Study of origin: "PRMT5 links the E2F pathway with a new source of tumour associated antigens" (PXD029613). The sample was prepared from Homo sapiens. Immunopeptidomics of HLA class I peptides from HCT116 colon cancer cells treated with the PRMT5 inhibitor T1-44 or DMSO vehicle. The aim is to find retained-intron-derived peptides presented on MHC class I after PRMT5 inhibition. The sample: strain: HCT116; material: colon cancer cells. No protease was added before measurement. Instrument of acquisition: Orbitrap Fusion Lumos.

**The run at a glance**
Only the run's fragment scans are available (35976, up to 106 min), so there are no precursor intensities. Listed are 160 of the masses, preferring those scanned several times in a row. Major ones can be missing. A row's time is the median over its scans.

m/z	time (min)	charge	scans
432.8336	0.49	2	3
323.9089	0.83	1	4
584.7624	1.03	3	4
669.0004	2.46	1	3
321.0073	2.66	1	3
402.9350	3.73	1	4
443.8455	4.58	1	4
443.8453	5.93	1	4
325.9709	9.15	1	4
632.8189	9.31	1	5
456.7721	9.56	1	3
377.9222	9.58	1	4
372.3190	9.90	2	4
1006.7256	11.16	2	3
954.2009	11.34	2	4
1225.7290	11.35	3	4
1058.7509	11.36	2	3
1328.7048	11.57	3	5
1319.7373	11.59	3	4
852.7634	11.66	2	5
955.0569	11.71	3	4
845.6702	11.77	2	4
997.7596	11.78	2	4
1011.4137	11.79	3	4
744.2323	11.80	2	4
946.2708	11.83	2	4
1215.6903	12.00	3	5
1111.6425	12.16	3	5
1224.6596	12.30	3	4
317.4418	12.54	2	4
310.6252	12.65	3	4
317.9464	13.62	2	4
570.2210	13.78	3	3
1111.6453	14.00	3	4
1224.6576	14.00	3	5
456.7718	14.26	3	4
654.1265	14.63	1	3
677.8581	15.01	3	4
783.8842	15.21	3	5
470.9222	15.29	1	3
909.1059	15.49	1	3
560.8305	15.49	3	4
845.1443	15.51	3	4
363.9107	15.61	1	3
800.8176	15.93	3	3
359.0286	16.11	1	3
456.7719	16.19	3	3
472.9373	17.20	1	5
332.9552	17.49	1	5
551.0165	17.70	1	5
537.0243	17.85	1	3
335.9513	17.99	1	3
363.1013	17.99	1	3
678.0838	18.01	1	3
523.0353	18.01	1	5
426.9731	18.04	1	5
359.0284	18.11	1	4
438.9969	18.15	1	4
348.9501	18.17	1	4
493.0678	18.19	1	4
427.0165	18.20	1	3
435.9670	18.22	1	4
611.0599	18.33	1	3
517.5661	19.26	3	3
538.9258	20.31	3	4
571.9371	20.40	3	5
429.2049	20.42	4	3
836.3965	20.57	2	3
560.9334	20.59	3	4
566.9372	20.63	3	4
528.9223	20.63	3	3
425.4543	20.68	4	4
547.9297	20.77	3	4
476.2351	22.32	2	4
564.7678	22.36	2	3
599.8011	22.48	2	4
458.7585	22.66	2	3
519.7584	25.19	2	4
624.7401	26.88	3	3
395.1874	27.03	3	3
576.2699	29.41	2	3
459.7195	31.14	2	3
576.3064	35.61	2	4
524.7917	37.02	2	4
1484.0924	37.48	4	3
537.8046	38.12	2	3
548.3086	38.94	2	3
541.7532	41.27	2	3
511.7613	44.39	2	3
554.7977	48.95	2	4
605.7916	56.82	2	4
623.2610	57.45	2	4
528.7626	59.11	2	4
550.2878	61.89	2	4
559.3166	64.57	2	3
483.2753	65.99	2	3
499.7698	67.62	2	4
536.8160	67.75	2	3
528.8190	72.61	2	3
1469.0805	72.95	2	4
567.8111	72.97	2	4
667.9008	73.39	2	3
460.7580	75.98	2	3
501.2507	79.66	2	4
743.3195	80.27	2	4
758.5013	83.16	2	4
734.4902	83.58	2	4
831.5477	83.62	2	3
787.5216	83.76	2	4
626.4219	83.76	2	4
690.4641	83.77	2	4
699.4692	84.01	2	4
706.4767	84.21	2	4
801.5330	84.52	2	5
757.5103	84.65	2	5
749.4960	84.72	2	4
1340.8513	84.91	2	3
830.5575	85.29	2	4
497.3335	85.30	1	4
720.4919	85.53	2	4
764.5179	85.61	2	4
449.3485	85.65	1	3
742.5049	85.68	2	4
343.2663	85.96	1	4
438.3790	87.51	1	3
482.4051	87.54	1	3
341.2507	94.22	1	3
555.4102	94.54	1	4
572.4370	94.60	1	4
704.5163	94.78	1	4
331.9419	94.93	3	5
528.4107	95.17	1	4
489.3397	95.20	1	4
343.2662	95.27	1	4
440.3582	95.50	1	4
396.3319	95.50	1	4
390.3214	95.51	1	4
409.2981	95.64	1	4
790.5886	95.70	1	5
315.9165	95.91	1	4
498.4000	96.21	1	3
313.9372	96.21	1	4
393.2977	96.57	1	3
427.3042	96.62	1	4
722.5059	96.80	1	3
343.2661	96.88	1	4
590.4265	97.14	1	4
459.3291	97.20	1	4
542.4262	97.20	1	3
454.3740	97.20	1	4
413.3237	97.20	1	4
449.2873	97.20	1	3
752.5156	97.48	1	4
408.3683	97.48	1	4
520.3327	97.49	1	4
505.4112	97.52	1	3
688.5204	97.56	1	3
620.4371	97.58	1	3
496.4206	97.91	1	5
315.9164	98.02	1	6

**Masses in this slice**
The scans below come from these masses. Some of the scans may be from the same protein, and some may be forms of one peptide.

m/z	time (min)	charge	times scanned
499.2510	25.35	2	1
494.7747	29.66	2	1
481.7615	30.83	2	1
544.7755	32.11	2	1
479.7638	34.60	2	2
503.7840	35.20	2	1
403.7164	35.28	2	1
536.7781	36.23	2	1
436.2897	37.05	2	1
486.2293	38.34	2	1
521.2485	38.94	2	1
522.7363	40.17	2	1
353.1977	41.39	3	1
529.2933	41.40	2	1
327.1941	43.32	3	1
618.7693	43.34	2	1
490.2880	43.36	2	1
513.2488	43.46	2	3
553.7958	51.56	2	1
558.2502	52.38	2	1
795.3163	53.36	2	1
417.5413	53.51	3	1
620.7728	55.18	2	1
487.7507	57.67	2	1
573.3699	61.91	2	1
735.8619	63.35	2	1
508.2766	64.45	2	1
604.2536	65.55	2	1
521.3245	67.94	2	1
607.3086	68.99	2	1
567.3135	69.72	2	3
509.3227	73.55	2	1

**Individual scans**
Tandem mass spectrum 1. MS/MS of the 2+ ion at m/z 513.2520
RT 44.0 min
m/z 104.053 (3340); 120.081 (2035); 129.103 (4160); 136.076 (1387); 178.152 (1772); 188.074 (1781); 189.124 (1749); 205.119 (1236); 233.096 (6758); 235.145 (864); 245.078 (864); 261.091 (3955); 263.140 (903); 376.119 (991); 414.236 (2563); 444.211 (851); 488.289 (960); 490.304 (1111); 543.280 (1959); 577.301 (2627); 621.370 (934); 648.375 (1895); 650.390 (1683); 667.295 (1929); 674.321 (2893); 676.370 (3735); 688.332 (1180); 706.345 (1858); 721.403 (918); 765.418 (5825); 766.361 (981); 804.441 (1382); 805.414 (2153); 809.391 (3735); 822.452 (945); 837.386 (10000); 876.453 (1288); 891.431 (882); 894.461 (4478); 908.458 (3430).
Peptide: MEDAKVYVA
Chance of being right: 99%
Fragment matches: 189.124 [y2] | 650.390 [y6] | 765.418 [y7] | 894.461 [y8] | 261.091 [b2] | 376.119 [b3] | 674.321 [b6] | 837.386 [b7] | 876.453 [y8-H2O] | 233.096 [a2] | 809.391 [a7] | 235.145 [VY-CO internal] | 245.078 [ED internal] | 263.140 [VY internal] | 414.236 [DAKV internal] | 444.211 [EDAK internal] | 490.304 [KVYV internal] | 104.053 [imm. M] | 136.076 [imm. Y]

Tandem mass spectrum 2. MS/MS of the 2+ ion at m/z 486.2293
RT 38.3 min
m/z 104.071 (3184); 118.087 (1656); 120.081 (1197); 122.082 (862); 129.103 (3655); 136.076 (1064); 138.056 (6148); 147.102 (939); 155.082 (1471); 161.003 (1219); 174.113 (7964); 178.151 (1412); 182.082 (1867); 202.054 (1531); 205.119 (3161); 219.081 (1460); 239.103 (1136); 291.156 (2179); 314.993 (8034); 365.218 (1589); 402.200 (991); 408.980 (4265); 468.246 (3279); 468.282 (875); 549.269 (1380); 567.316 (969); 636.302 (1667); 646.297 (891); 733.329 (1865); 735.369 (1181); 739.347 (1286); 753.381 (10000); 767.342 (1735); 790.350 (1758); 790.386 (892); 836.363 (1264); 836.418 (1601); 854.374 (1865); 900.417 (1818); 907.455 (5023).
Peptide: AM(ox)GEKSFSV
Chance of being right: 99%
Fragment matches: 118.087 [y1] | 205.119 [y2] | 567.316 [y5] | 753.381 [y7] | 900.417 [y8] | 219.081 [b2] | 767.342 [b7] | 854.374 [b8] | 735.369 [y7-H2O] | 836.418 [y8-CH4SO] | 155.082 [b2-CH4SO] | 836.363 [b8-H2O] | 739.347 [a7] | 402.200 [GEKS internal] | 120.081 [imm. F]

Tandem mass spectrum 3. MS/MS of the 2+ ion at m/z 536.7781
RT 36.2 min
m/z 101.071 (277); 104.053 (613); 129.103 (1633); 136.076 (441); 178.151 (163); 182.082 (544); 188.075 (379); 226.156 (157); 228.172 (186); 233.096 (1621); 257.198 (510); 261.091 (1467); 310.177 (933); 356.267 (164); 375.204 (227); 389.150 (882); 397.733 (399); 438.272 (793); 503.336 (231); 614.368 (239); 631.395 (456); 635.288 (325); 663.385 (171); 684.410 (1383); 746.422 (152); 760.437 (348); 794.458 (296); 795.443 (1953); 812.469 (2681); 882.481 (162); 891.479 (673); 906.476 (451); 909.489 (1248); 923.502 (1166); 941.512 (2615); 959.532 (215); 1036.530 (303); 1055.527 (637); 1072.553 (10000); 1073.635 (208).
Peptide: MEQFVKKY
Chance of being right: 99%
Fragment matches: 182.082 [y1] | 310.177 [y2] | 438.272 [y3] | 684.410 [y5] | 812.469 [y6] | 941.512 [y7] | 261.091 [b2] | 389.150 [b3] | 635.288 [b5] | 891.479 [b7] | 795.443 [y6-NH3] | 923.502 [y7-H2O] | 233.096 [a2] | 1072.553 [parent] | 228.172 [VK internal] | 257.198 [KK internal] | 356.267 [VKK internal] | 375.204 [QFV internal] | 503.336 [FVKK internal] | 101.071 [imm. Q] | 104.053 [imm. M] | 136.076 [imm. Y]

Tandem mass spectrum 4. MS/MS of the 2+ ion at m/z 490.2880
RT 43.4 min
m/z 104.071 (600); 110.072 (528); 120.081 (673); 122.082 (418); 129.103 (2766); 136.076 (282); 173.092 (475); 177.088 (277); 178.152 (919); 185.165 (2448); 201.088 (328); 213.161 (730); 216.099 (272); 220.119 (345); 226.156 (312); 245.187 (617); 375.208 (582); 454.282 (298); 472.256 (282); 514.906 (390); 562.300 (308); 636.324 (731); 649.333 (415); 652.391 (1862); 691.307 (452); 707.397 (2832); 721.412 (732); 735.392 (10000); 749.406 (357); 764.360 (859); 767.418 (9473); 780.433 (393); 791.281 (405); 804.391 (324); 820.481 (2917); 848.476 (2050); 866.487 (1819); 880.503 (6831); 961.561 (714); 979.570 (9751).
Peptide: VLDGRGHLL
Chance of being right: 99%
Fragment matches: 245.187 [y2] | 652.391 [y6] | 767.418 [y7] | 880.503 [y8] | 213.161 [b2] | 735.392 [b7] | 848.476 [b8] | 749.406 [y7-H2O] | 375.208 [y7-H2O++] | 185.165 [a2] | 707.397 [a7] | 820.481 [a8] | 979.570 [parent] | 110.072 [imm. H]

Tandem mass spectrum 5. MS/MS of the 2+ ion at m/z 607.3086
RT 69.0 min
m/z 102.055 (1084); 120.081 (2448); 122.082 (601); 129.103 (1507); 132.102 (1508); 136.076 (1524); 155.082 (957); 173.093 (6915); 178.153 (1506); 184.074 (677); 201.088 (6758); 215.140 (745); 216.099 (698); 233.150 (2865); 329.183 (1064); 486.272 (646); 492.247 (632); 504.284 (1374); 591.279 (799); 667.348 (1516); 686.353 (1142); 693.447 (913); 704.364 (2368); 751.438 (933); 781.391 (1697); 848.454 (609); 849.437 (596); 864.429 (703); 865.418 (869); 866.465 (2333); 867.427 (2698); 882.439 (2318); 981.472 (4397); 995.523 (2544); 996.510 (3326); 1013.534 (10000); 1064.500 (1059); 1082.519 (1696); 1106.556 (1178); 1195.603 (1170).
Peptide: AEFDKLYNTL
Chance of being right: 99%
Fragment matches: 132.102 [y1] | 233.150 [y2] | 751.438 [y6] | 866.465 [y7] | 1013.534 [y8] | 201.088 [b2] | 591.279 [b5] | 704.364 [b6] | 867.427 [b7] | 981.472 [b8] | 1082.519 [b9] | 215.140 [y2-H2O] | 329.183 [y3-H2O] | 492.247 [y4-H2O] | 848.454 [y7-H2O] | 849.437 [y7-NH3] | 995.523 [y8-H2O] | 996.510 [y8-NH3] | 686.353 [b6-H2O] | 1064.500 [b9-H2O] | 173.093 [a2] | 216.099 [NT internal] | 504.284 [FDKL internal] | 102.055 [imm. E] | 120.081 [imm. F] | 136.076 [imm. Y]

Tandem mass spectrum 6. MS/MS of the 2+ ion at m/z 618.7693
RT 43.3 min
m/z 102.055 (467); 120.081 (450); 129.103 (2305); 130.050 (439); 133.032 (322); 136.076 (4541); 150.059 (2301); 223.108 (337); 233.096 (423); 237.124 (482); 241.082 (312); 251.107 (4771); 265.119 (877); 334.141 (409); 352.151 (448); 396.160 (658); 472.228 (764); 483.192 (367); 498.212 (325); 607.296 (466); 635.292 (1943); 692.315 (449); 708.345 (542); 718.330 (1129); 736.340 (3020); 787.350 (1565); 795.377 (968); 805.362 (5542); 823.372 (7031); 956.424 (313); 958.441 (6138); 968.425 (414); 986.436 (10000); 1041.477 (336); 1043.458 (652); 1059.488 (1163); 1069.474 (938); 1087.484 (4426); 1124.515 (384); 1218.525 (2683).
Peptide: RNNSYTSYTM
Chance of being right: 99%
Fragment matches: 150.059 [y1] | 251.107 [y2] | 472.228 [b4] | 635.292 [b5] | 736.340 [b6] | 823.372 [b7] | 986.436 [b8] | 1087.484 [b9] | 233.096 [y2-H2O] | 396.160 [y3-H2O] | 483.192 [y4-H2O] | 718.330 [b6-H2O] | 805.362 [b7-H2O] | 968.425 [b8-H2O] | 1069.474 [b9-H2O] | 607.296 [a5] | 708.345 [a6] | 795.377 [a7] | 958.441 [a8] | 1059.488 [a9] | 237.124 [YT-CO internal] | 265.119 [YT internal] | 334.141 [SYT-H2O internal] | 352.151 [SYT internal] | 136.076 [imm. Y]

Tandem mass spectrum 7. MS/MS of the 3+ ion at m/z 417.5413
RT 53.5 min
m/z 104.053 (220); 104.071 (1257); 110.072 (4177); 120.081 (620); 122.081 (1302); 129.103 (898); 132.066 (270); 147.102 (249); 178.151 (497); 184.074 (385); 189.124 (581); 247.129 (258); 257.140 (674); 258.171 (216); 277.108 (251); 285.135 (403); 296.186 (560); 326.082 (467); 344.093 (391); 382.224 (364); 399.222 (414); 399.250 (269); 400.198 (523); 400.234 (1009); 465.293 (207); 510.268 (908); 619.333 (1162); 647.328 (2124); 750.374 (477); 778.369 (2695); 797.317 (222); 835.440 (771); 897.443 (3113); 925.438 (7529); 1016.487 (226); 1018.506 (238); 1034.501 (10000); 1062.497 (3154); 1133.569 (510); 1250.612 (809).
Peptide: not identified

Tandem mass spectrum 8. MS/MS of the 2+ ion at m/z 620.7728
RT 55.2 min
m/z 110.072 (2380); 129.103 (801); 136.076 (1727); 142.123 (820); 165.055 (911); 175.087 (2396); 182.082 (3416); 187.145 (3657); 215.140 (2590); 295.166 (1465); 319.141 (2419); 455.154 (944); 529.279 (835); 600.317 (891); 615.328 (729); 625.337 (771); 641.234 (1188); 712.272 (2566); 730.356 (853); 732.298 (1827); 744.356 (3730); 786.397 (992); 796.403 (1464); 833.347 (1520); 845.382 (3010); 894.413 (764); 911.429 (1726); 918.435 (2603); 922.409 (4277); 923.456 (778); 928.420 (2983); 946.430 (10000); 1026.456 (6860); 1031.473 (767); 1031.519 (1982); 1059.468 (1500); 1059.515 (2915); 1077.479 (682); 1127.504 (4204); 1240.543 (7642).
Peptide: DSDHWAPIHY
Chance of being right: 99%
Fragment matches: 182.082 [y1] | 319.141 [y2] | 529.279 [y4] | 600.317 [y5] | 786.397 [y6] | 923.456 [y7] | 455.154 [b4] | 641.234 [b5] | 712.272 [b6] | 922.409 [b8] | 1059.468 [b9] | 894.413 [a8] | 1031.473 [a9] | 1240.543 [parent] | 110.072 [imm. H] | 136.076 [imm. Y]

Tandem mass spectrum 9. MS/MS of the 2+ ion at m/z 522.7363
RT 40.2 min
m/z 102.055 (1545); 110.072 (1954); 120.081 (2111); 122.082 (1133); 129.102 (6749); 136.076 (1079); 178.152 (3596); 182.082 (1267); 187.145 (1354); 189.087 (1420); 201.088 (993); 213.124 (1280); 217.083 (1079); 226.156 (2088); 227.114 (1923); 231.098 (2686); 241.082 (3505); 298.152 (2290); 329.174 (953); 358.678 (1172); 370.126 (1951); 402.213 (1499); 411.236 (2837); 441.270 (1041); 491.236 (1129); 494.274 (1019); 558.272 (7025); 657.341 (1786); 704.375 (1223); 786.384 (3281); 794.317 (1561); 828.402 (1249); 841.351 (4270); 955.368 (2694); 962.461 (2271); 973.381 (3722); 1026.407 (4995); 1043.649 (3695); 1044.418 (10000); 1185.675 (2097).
Peptide: EEEVM(ox)IAHA
Chance of being right: 99%
Fragment matches: 227.114 [y2] | 298.152 [y3] | 411.236 [y4] | 558.272 [y5] | 657.341 [y6] | 329.174 [y6++] | 786.384 [y7] | 494.274 [y5-CH4SO] | 241.082 [b2-H2O] | 370.126 [b3-H2O] | 102.055 [a1] | 231.098 [a2] | 110.072 [imm. H]

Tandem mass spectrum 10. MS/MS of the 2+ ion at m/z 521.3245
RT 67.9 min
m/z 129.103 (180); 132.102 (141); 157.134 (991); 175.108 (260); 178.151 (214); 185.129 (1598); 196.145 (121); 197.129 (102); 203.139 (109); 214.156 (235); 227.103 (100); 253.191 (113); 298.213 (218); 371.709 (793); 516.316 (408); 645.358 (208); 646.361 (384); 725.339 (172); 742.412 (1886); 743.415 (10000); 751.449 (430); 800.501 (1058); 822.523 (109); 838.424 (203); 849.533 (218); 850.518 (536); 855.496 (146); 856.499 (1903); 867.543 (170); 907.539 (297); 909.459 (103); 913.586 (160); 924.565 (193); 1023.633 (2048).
Peptide: QISIRGIVGV
Chance of being right: 90%
Fragment matches: 175.108 [y2] | 800.501 [y8] | 913.586 [y9] | 867.543 [b8] | 924.565 [b9] | 751.449 [b7-NH3] | 849.533 [b8-H2O] | 850.518 [b8-NH3] | 907.539 [b9-NH3] | 214.156 [a2]

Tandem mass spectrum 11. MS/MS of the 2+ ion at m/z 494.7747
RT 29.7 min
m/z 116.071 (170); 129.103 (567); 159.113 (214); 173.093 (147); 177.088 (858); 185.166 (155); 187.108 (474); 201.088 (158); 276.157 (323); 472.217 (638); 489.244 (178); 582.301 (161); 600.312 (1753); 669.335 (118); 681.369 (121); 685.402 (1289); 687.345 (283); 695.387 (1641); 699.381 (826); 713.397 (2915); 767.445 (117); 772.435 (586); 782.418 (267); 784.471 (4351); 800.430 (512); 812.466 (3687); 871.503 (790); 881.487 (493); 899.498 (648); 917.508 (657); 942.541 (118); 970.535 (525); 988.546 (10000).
Peptide: READKIVSA
Chance of being right: 99%
Fragment matches: 177.088 [y2] | 276.157 [y3] | 472.217 [b4] | 600.312 [b5] | 713.397 [b6] | 812.466 [b7] | 899.498 [b8] | 582.301 [b5-H2O] | 695.387 [b6-H2O] | 881.487 [b8-H2O] | 685.402 [a6] | 784.471 [a7] | 871.503 [a8] | 988.546 [parent]

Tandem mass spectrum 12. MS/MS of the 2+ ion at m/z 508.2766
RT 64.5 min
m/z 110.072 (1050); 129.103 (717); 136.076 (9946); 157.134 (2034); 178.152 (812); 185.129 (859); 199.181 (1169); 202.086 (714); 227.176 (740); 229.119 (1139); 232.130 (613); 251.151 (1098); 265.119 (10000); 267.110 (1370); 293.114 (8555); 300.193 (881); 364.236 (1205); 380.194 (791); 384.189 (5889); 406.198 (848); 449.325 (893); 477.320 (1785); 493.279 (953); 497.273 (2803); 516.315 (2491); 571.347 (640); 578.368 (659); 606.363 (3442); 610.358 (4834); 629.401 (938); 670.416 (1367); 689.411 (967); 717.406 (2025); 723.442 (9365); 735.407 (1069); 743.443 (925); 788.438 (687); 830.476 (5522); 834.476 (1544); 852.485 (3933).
Peptide: YEILLHEV
Chance of being right: 95%
Close rivals: YEILIHDL [5%]
Another sequence also explains some of the peaks.
Fragment matches, assuming the first: 384.189 [y3] | 497.273 [y4] | 610.358 [y5] | 723.442 [y6] | 852.485 [y7] | 293.114 [b2] | 406.198 [b3] | 229.119 [y2-H2O] | 834.476 [y7-H2O] | 265.119 [a2] | 199.181 [IL-CO internal] | 227.176 [IL internal] | 251.151 [LH internal] | 267.110 [HE internal] | 364.236 [LLH internal] | 380.194 [LHE internal] | 477.320 [ILLH internal] | 493.279 [LLHE internal] | 110.072 [imm. H] | 136.076 [imm. Y]

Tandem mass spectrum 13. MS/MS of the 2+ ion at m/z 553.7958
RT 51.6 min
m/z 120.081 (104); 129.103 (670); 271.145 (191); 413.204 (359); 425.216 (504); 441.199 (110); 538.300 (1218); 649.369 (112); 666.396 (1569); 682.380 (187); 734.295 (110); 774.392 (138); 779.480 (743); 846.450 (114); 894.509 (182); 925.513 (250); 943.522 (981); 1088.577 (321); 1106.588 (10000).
Peptide: (pyro)-QTDIKLSRY
Chance of being right: 99%
Fragment matches: 425.216 [y3] | 538.300 [y4] | 666.396 [y5] | 779.480 [y6] | 894.509 [y7] | 441.199 [b4] | 682.380 [b6] | 925.513 [b8] | 649.369 [y5-NH3] | 413.204 [a4] | 1106.588 [parent]

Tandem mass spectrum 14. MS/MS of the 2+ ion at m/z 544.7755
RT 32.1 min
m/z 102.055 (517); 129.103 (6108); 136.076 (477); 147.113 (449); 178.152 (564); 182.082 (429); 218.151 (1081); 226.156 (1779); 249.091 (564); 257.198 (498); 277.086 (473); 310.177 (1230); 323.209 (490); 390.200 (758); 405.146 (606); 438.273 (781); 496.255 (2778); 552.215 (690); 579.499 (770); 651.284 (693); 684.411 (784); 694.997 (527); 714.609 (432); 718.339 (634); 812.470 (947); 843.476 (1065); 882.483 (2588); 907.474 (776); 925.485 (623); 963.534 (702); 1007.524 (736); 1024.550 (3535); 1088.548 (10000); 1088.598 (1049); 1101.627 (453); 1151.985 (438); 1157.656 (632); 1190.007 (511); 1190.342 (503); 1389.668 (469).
Compared with scan 3, the neutral mass is about 15.99 Da heavier. The peaks in common include scan 3's y1, y2, y3, y5 and y6. Moved by the same mass: that scan's b2 to 277.086, b3 to 405.146, b5 to 651.284, b7 to 907.474.
Peptide: M(ox)EQFVKKY
Chance of being right: 99%
Fragment matches: 182.082 [y1] | 310.177 [y2] | 438.273 [y3] | 684.411 [y5] | 812.470 [y6] | 277.086 [b2] | 405.146 [b3] | 552.215 [b4] | 651.284 [b5] | 907.474 [b7] | 843.476 [b7-CH4SO] | 249.091 [a2] | 1088.548 [parent] | 102.055 [imm. E] | 136.076 [imm. Y]

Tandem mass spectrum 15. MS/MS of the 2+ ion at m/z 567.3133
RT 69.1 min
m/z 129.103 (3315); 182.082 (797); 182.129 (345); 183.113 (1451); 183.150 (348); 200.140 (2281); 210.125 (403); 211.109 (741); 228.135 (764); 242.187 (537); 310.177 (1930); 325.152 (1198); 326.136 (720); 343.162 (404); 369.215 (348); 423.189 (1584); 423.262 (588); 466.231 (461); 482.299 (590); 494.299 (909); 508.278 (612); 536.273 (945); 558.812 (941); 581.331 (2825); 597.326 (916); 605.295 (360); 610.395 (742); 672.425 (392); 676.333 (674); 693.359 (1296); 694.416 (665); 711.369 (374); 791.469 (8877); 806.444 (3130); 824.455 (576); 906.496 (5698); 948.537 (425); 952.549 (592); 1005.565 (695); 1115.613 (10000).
Peptide: QVDPLSALKY
Chance of being right: 99%
Fragment matches: 182.082 [y1] | 310.177 [y2] | 423.262 [y3] | 494.299 [y4] | 581.331 [y5] | 694.416 [y6] | 791.469 [y7] | 906.496 [y8] | 1005.565 [y9] | 228.135 [b2] | 343.162 [b3] | 711.369 [b7] | 824.455 [b8] | 952.549 [b9] | 210.125 [b2-H2O] | 211.109 [b2-NH3] | 325.152 [b3-H2O] | 326.136 [b3-NH3] | 423.189 [b4-NH3] | 536.273 [b5-NH3] | 693.359 [b7-H2O] | 806.444 [b8-H2O] | 200.140 [a2] | 242.187 [LK internal] | 369.215 [PLSA internal] | 482.299 [PLSAL internal] | 610.395 [PLSALK internal]

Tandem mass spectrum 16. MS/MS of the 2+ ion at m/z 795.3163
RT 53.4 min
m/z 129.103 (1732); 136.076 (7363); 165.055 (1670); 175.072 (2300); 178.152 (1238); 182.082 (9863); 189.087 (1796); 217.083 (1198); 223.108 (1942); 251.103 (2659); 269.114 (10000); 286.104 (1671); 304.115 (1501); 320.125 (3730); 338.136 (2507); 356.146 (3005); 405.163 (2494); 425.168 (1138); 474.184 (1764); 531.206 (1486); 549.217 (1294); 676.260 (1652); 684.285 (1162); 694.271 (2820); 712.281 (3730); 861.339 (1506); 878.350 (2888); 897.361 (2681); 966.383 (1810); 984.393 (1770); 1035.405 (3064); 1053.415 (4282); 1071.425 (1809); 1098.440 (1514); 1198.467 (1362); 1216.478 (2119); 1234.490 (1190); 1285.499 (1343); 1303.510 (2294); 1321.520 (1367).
Peptide: STDTSGYGQSSYSSY
Chance of being right: 99%
Fragment matches: 182.082 [y1] | 269.114 [y2] | 356.146 [y3] | 878.350 [y8] | 1098.440 [y10] | 189.087 [b2] | 304.115 [b3] | 405.163 [b4] | 549.217 [b6] | 712.281 [b7] | 897.361 [b9] | 984.393 [b10] | 1071.425 [b11] | 1234.490 [b12] | 1321.520 [b13] | 251.103 [y2-H2O] | 338.136 [y3-H2O] | 286.104 [b3-H2O] | 474.184 [b5-H2O] | 531.206 [b6-H2O] | 694.271 [b7-H2O] | 966.383 [b10-H2O] | 1053.415 [b11-H2O] | 1216.478 [b12-H2O] | 1303.510 [b13-H2O] | 684.285 [a7] | 175.072 [SS internal] | 217.083 [TD internal] | 425.168 [SSYS internal] | 136.076 [imm. Y]

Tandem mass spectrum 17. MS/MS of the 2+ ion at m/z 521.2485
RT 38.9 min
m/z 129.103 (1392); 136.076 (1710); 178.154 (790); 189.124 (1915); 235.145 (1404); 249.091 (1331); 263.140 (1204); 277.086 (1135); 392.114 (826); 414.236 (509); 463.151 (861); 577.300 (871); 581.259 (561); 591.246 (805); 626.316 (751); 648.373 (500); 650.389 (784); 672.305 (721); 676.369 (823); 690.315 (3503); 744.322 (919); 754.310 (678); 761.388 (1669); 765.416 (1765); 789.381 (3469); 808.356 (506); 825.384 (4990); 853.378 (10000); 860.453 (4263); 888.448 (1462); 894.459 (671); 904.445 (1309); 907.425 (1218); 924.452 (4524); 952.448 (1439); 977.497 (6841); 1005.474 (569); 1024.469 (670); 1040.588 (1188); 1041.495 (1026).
Compared with scan 1, the neutral mass is about 15.99 Da heavier. Shared peaks include that scan's y2, y6, y7 and y8. Shifted by that mass: that scan's b2 to 277.086, b3 to 392.114, b6 to 690.315, b7 to 853.378.
Peptide: M(ox)EDAKVYVA
Chance of being right: 99%
Fragment matches: 189.124 [y2] | 650.389 [y6] | 765.416 [y7] | 894.459 [y8] | 277.086 [b2] | 392.114 [b3] | 463.151 [b4] | 591.246 [b5] | 690.315 [b6] | 853.378 [b7] | 952.448 [b8] | 626.316 [b6-CH4SO] | 672.305 [b6-H2O] | 789.381 [b7-CH4SO] | 888.448 [b8-CH4SO] | 249.091 [a2] | 825.384 [a7] | 924.452 [a8] | 1041.495 [parent] | 414.236 [DAKV internal] | 136.076 [imm. Y]

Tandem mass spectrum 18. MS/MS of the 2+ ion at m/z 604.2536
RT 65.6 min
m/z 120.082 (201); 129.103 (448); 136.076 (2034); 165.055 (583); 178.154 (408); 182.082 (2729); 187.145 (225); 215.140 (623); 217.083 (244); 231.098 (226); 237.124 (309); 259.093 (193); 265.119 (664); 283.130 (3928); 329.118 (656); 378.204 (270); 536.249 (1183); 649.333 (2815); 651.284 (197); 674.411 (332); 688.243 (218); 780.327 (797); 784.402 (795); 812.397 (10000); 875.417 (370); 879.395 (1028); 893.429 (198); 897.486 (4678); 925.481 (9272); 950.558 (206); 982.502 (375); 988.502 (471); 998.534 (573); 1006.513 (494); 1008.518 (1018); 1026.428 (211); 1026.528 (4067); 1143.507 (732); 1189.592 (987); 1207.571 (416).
Peptide: DEKFMEVM(ox)Y
Chance of being right: 90%
Fragment matches: 182.082 [y1] | 329.118 [y2] | 651.284 [b5] | 780.327 [b6] | 879.395 [b7] | 1026.428 [b8] | 265.119 [y2-CH4SO] | 217.083 [a2] | 120.082 [imm. F] | 136.076 [imm. Y]

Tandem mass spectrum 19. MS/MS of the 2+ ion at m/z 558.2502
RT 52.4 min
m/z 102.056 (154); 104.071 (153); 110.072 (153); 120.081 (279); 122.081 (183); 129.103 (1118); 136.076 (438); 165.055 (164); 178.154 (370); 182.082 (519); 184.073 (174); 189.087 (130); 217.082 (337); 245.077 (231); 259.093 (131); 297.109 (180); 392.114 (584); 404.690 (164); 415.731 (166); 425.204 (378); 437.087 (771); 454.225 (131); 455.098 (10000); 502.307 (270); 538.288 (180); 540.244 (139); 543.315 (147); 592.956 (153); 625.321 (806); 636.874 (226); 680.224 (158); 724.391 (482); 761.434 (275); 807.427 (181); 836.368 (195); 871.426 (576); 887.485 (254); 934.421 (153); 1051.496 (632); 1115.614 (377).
Peptide: DEM(ox)VSLKDY
Chance of being right: 99%
Fragment matches: 182.082 [y1] | 297.109 [y2] | 425.204 [y3] | 538.288 [y4] | 625.321 [y5] | 724.391 [y6] | 871.426 [y7] | 245.077 [b2] | 392.114 [b3] | 934.421 [b8] | 807.427 [y7-CH4SO] | 217.082 [a2] | 102.056 [imm. E] | 136.076 [imm. Y]

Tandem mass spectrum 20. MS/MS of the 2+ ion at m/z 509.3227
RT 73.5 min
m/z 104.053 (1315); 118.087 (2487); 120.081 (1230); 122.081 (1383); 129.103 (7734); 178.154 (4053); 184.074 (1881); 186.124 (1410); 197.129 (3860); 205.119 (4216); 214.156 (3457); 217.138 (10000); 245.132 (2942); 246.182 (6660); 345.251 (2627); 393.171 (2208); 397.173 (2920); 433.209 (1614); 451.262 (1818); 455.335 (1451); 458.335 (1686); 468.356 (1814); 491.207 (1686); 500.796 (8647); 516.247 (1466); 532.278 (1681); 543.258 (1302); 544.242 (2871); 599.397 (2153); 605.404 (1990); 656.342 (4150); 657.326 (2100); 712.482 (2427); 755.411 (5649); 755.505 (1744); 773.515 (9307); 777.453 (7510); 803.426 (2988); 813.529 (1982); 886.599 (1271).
Peptide: MIIKLITSV
Chance of being right: 99%
Fragment matches: 118.087 [y1] | 205.119 [y2] | 773.515 [y7] | 886.599 [y8] | 245.132 [b2] | 599.397 [b5] | 712.482 [b6] | 813.529 [b7] | 755.505 [y7-H2O] | 217.138 [a2] | 468.356 [IIKL internal] | 104.053 [imm. M]
Probably mixed in: QIGDFLVKV (2+), giving 246.182 [y2] | 345.251 [y3] | 458.335 [y4] | 605.404 [y5] | 777.453 [y7]

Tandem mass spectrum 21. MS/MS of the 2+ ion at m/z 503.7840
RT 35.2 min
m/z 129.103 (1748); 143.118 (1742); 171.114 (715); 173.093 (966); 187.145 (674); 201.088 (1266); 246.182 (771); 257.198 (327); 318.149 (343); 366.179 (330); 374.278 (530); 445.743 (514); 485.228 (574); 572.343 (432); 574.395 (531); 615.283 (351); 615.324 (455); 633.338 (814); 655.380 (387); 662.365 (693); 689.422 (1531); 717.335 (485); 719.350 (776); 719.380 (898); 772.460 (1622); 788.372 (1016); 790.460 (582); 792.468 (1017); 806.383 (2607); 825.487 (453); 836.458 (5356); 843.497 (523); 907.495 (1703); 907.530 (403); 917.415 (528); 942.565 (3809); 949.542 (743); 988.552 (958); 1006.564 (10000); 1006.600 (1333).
Peptide: GLM(ox)DTVKKV
Chance of being right: 99%
Fragment matches: 246.182 [y2] | 374.278 [y3] | 574.395 [y5] | 689.422 [y6] | 836.458 [y7] | 949.542 [y8] | 171.114 [b2] | 318.149 [b3] | 772.460 [y7-CH4SO] | 615.283 [b6-H2O] | 825.487 [b8-CH4SO] | 143.118 [a2] | 1006.564 [parent]

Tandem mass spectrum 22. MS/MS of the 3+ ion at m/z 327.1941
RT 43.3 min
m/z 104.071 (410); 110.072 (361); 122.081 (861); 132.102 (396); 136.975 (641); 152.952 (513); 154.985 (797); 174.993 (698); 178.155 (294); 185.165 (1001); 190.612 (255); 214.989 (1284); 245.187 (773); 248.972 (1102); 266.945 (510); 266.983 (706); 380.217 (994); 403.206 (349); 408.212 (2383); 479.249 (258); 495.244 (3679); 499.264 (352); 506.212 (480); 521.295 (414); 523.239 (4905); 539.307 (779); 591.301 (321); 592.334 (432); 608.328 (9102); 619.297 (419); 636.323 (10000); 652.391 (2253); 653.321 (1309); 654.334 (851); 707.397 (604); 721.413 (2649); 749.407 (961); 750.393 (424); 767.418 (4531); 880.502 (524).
The same neutral mass as scan 4, at another charge and at about the same time. Recurring here: that scan's y2, y6, y7 and y8.
Peptide: VLDGRGHLL
Chance of being right: 99%
Fragment matches: 132.102 [y1] | 245.187 [y2] | 652.391 [y6] | 767.418 [y7] | 880.502 [y8] | 749.407 [y7-H2O] | 750.393 [y7-NH3] | 185.165 [a2] | 110.072 [imm. H]

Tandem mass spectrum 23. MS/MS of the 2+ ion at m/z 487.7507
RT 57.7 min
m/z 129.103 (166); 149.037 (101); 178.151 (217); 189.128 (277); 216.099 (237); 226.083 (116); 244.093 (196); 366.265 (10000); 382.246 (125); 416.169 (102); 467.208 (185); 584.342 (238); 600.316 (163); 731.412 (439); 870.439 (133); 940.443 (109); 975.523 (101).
Peptide: NEFTTHIL
Chance of being right: 90%
Fragment matches: 382.246 [y3] | 584.342 [y5] | 731.412 [y6] | 244.093 [b2] | 226.083 [b2-H2O] | 216.099 [a2]

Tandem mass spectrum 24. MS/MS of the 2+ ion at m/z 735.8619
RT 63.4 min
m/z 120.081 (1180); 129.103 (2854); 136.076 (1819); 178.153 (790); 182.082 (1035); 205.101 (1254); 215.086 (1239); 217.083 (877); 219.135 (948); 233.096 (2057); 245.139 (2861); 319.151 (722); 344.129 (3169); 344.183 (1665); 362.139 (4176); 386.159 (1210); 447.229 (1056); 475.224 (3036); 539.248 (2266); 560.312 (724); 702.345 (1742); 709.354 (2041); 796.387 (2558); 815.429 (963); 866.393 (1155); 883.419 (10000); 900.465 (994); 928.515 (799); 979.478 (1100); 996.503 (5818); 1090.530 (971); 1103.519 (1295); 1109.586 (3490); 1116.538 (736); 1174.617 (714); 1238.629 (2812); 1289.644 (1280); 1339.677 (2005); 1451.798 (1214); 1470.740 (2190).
Peptide: MTELLSSGLKNDY
Chance of being right: 99%
Fragment matches: 182.082 [y1] | 539.248 [y4] | 709.354 [y6] | 796.387 [y7] | 883.419 [y8] | 996.503 [y9] | 1109.586 [y10] | 1238.629 [y11] | 1339.677 [y12] | 233.096 [b2] | 362.139 [b3] | 475.224 [b4] | 1174.617 [b11] | 1289.644 [b12] | 866.393 [y8-NH3] | 979.478 [y9-NH3] | 215.086 [b2-H2O] | 344.129 [b3-H2O] | 205.101 [a2] | 447.229 [a4] | 344.183 [TEL internal] | 136.076 [imm. Y]

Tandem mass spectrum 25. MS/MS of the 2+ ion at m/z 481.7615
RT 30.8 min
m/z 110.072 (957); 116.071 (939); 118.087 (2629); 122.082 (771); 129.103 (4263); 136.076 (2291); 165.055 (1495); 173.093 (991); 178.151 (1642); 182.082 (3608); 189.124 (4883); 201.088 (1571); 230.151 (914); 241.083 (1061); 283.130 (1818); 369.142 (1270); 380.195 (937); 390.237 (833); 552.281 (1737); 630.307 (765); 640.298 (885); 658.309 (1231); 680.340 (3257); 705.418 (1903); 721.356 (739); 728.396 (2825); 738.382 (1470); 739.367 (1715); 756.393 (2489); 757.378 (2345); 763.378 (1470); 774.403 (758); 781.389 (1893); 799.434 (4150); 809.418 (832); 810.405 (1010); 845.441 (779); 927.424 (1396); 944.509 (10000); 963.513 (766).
Peptide: QETKSTVAV
Chance of being right: 90%
Fragment matches: 118.087 [y1] | 189.124 [y2] | 705.418 [y7] | 774.403 [b7] | 845.441 [b8] | 241.083 [b2-NH3] | 658.309 [b6-NH3] | 756.393 [b7-H2O] | 757.378 [b7-NH3]

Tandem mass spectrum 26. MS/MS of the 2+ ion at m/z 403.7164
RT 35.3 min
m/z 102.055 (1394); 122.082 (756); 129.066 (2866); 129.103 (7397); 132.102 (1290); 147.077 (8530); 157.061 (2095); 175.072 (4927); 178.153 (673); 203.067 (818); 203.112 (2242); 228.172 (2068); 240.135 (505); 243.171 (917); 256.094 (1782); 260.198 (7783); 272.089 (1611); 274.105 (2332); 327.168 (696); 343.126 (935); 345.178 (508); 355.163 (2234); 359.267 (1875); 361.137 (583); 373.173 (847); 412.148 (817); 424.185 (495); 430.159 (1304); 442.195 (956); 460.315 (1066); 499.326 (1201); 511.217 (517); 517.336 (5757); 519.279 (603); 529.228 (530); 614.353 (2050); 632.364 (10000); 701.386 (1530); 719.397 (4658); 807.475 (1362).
Peptide: SSDGTVKI
Chance of being right: 99%
Fragment matches: 132.102 [y1] | 260.198 [y2] | 359.267 [y3] | 460.315 [y4] | 517.336 [y5] | 632.364 [y6] | 719.397 [y7] | 175.072 [b2] | 243.171 [y2-NH3] | 499.326 [y5-H2O] | 614.353 [y6-H2O] | 701.386 [y7-H2O] | 157.061 [b2-H2O] | 272.089 [b3-H2O] | 430.159 [b5-H2O] | 529.228 [b6-H2O] | 147.077 [a2] | 203.067 [SD internal] | 228.172 [VK internal] | 256.094 [DGT-H2O internal] | 274.105 [DGT internal] | 361.137 [SDGT internal] | 373.173 [DGTV internal]

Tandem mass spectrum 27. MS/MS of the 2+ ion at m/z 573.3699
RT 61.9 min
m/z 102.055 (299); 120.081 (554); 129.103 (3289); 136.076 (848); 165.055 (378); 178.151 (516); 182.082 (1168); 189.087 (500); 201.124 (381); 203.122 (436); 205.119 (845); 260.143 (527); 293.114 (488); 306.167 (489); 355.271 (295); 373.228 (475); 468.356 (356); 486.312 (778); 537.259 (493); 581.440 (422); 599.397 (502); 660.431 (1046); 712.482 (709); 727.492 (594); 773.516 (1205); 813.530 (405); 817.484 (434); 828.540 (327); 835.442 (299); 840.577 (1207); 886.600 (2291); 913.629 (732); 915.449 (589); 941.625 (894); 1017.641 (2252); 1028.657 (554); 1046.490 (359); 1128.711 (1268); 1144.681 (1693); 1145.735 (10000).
Compared with scan 20, this peptide measures about 128.09 Da heavier. The peaks in common include that scan's y2, y7 and y8. Shifted by that mass: that scan's b2 to 373.228 (b3 here), b5 to 727.492 (b6 here), b6 to 840.577 (b7 here), b7 to 941.625 (b8 here).
Peptide: KMIIKLITSV
Chance of being right: 99%
Fragment matches: 205.119 [y2] | 306.167 [y3] | 660.431 [y6] | 773.516 [y7] | 886.600 [y8] | 1017.641 [y9] | 260.143 [b2] | 373.228 [b3] | 486.312 [b4] | 727.492 [b6] | 840.577 [b7] | 941.625 [b8] | 1028.657 [b9] | 913.629 [a8] | 1145.735 [parent] | 355.271 [IIK internal] | 468.356 [IIKL internal]

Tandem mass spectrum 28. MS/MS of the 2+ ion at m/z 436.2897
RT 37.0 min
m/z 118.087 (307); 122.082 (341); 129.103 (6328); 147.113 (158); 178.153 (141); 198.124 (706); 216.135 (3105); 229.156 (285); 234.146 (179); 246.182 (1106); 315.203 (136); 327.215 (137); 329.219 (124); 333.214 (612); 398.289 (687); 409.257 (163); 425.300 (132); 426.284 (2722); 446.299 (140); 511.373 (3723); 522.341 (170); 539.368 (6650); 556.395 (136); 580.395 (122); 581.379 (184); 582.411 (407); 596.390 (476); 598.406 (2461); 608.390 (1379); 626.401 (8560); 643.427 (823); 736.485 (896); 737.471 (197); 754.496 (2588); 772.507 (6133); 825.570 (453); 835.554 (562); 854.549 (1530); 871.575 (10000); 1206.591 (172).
Peptide: RLGVISKV
Chance of being right: 99%
Fragment matches: 118.087 [y1] | 246.182 [y2] | 333.214 [y3] | 446.299 [y4] | 327.215 [b3] | 426.284 [b4] | 539.368 [b5] | 626.401 [b6] | 754.496 [b7] | 229.156 [y2-NH3] | 315.203 [y3-H2O] | 409.257 [b4-NH3] | 522.341 [b5-NH3] | 608.390 [b6-H2O] | 736.485 [b7-H2O] | 737.471 [b7-NH3] | 398.289 [a4] | 511.373 [a5] | 598.406 [a6] | 871.575 [parent] | 329.219 [ISK internal]

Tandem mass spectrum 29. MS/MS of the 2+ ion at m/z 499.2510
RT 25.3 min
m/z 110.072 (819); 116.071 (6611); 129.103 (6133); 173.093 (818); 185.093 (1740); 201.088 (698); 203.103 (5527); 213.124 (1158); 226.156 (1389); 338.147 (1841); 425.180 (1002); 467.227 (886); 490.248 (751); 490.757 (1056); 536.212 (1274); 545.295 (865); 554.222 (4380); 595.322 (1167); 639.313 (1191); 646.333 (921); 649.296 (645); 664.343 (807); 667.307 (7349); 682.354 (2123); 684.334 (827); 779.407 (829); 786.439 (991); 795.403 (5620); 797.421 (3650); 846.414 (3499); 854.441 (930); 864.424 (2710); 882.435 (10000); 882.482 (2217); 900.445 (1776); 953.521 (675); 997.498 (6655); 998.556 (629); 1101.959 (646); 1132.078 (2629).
Peptide: AEHSELKSP
Chance of being right: 99%
Fragment matches: 116.071 [y1] | 203.103 [y2] | 797.421 [y7] | 201.088 [b2] | 338.147 [b3] | 425.180 [b4] | 554.222 [b5] | 667.307 [b6] | 795.403 [b7] | 882.435 [b8] | 185.093 [y2-H2O] | 779.407 [y7-H2O] | 536.212 [b5-H2O] | 649.296 [b6-H2O] | 864.424 [b8-H2O] | 173.093 [a2] | 639.313 [a6] | 854.441 [a8] | 490.248 [parent-H2O++] | 997.498 [parent] | 467.227 [HSEL internal] | 110.072 [imm. H]

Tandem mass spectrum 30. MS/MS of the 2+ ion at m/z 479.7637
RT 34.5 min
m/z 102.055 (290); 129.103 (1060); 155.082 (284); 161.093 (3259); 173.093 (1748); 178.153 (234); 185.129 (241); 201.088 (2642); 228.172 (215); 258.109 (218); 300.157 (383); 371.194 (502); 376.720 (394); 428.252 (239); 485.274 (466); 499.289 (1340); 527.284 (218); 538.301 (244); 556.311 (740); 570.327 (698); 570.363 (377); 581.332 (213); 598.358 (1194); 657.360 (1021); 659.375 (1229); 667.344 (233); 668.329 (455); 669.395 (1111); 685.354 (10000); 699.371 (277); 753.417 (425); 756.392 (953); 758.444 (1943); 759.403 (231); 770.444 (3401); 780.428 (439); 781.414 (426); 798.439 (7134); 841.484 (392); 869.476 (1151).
Peptide: AEVKQELAA
Chance of being right: 99%
Fragment matches: 161.093 [y2] | 659.375 [y6] | 758.444 [y7] | 201.088 [b2] | 300.157 [b3] | 428.252 [b4] | 556.311 [b5] | 685.354 [b6] | 798.439 [b7] | 869.476 [b8] | 538.301 [b5-H2O] | 667.344 [b6-H2O] | 668.329 [b6-NH3] | 780.428 [b7-H2O] | 781.414 [b7-NH3] | 173.093 [a2] | 657.360 [a6] | 770.444 [a7] | 841.484 [a8] | 185.129 [LA internal] | 228.172 [VK internal] | 258.109 [QE internal] | 371.194 [QEL internal] | 485.274 [EVKQ internal] | 499.289 [KQEL internal] | 102.055 [imm. E]

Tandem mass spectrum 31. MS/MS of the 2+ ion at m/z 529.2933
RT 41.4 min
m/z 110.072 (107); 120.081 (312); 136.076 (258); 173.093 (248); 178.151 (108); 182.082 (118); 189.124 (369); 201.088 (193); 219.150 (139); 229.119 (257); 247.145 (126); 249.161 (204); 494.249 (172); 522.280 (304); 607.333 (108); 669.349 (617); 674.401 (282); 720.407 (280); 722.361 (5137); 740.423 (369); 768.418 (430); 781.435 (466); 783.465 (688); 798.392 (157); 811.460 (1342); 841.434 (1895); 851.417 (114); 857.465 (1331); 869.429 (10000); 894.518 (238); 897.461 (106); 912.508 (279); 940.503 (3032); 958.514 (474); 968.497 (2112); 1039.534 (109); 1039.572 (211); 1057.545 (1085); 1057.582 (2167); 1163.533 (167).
Peptide: YLGRLAHEV
Chance of being right: 99%
Fragment matches: 781.435 [y7] | 894.518 [y8] | 674.401 [b6] | 811.460 [b7] | 940.503 [b8] | 229.119 [y2-H2O] | 249.161 [a2] | 783.465 [a7] | 912.508 [a8] | 1057.582 [parent] | 110.072 [imm. H] | 136.076 [imm. Y]
Probably mixed in: AEHRIDFVA (2+), giving 189.124 [y2] | 201.088 [b2] | 494.249 [b4] | 607.333 [b5] | 720.407 [y6] | 722.361 [b6] | 857.465 [y7] | 869.429 [b7] | 968.497 [b8]

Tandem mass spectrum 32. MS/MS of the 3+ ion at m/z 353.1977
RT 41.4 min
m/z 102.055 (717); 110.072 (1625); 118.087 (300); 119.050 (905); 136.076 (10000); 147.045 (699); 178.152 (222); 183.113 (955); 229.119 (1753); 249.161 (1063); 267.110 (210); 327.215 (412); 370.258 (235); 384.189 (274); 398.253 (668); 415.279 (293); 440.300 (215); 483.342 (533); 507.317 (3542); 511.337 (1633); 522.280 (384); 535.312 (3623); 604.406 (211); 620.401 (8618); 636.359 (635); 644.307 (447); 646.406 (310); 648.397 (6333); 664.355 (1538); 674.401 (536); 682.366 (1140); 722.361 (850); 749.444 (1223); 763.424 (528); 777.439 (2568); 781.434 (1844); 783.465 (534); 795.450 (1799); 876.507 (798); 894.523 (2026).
The same neutral mass as scan 31, at another charge and at about the same time. The peaks in common include that scan's b6, y7 and y8.
Peptide: YLGRLAHEV
Chance of being right: 95%
Fragment matches: 118.087 [y1] | 384.189 [y3] | 781.434 [y7] | 894.523 [y8] | 674.401 [b6] | 229.119 [y2-H2O] | 763.424 [y7-H2O] | 876.507 [y8-H2O] | 249.161 [a2] | 646.406 [a6] | 327.215 [LGR internal] | 398.253 [GRLA internal] | 440.300 [LGRL internal] | 102.055 [imm. E] | 110.072 [imm. H] | 136.076 [imm. Y]

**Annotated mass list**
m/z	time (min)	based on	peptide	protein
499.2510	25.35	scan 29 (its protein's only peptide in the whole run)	AEHSELKSP	SNAPC2 (rests on one peptide)
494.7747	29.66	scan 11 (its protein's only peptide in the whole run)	READKIVSA	LEPR (rests on one peptide)
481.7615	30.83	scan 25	QETKSTVAV	ITPR3
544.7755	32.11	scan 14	M(ox)EQFVKKY	TES
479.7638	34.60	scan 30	AEVKQELAA	TNIP2
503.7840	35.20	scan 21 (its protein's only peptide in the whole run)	GLM(ox)DTVKKV	GMEB1 (rests on one peptide)
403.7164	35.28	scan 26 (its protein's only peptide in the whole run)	SSDGTVKI	SMU1 (rests on one peptide)
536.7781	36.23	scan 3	MEQFVKKY	TES
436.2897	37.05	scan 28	RLGVISKV	HECTD1
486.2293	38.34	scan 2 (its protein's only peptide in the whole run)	AM(ox)GEKSFSV	GPR107 (rests on one peptide)
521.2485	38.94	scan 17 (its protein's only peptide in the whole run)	M(ox)EDAKVYVA	TXNDC5 (rests on one peptide)
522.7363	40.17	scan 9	EEEVM(ox)IAHA	SLC39A6
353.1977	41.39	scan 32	YLGRLAHEV	RPL13A
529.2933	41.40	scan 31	YLGRLAHEV	RPL13A
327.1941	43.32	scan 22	VLDGRGHLL	RPL13A
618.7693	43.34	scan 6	RNNSYTSYTM	SLC20A1
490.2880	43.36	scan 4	VLDGRGHLL	RPL13A
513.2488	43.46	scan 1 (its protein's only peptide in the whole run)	MEDAKVYVA	TXNDC5 (rests on one peptide)
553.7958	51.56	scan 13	(pyro)-QTDIKLSRY	BLTP1
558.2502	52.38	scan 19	DEM(ox)VSLKDY	HSP90AA1
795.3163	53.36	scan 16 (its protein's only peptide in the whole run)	STDTSGYGQSSYSSY	FUS (rests on one peptide)
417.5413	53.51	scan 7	unknown	-
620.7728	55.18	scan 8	DSDHWAPIHY	KRIT1
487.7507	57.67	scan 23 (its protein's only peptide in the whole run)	NEFTTHIL	RPA2 (rests on one peptide)
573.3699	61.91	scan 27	KMIIKLITSV	PYGL
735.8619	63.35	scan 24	MTELLSSGLKNDY	MKLN1
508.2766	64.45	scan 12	YEILLHEV	KRIT1
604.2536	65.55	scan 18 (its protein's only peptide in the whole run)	DEKFMEVM(ox)Y	ECE1 (rests on one peptide)
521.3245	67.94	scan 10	QISIRGIVGV	PYGL
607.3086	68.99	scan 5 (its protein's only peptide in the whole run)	AEFDKLYNTL	SGK3 (rests on one peptide)
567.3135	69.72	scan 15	QVDPLSALKY	MKLN1
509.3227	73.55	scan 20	MIIKLITSV	PYGL

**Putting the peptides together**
- Scans 4, 22, 31 and 32: 2 peptides of Large ribosomal subunit protein uL13 (RPL13A, P40429). These scans cover residues 8-16 and 137-145 of its 203 residues.
- Scans 8 and 12: 2 peptides of Krev interaction trapped protein 1 (KRIT1, O00522). These scans cover residues 33-40 and 318-327 of its 736 residues.
- Scans 10, 20 and 27: 3 peptides of Glycogen phosphorylase, liver form (PYGL, P06737). These scans cover residues 13-22 and 618-627 of its 847 residues.
- Scans 15 and 24: 2 peptides of Muskelin (MKLN1, Q9UL63). These scans cover residues 98-110 and 649-658 of its 735 residues.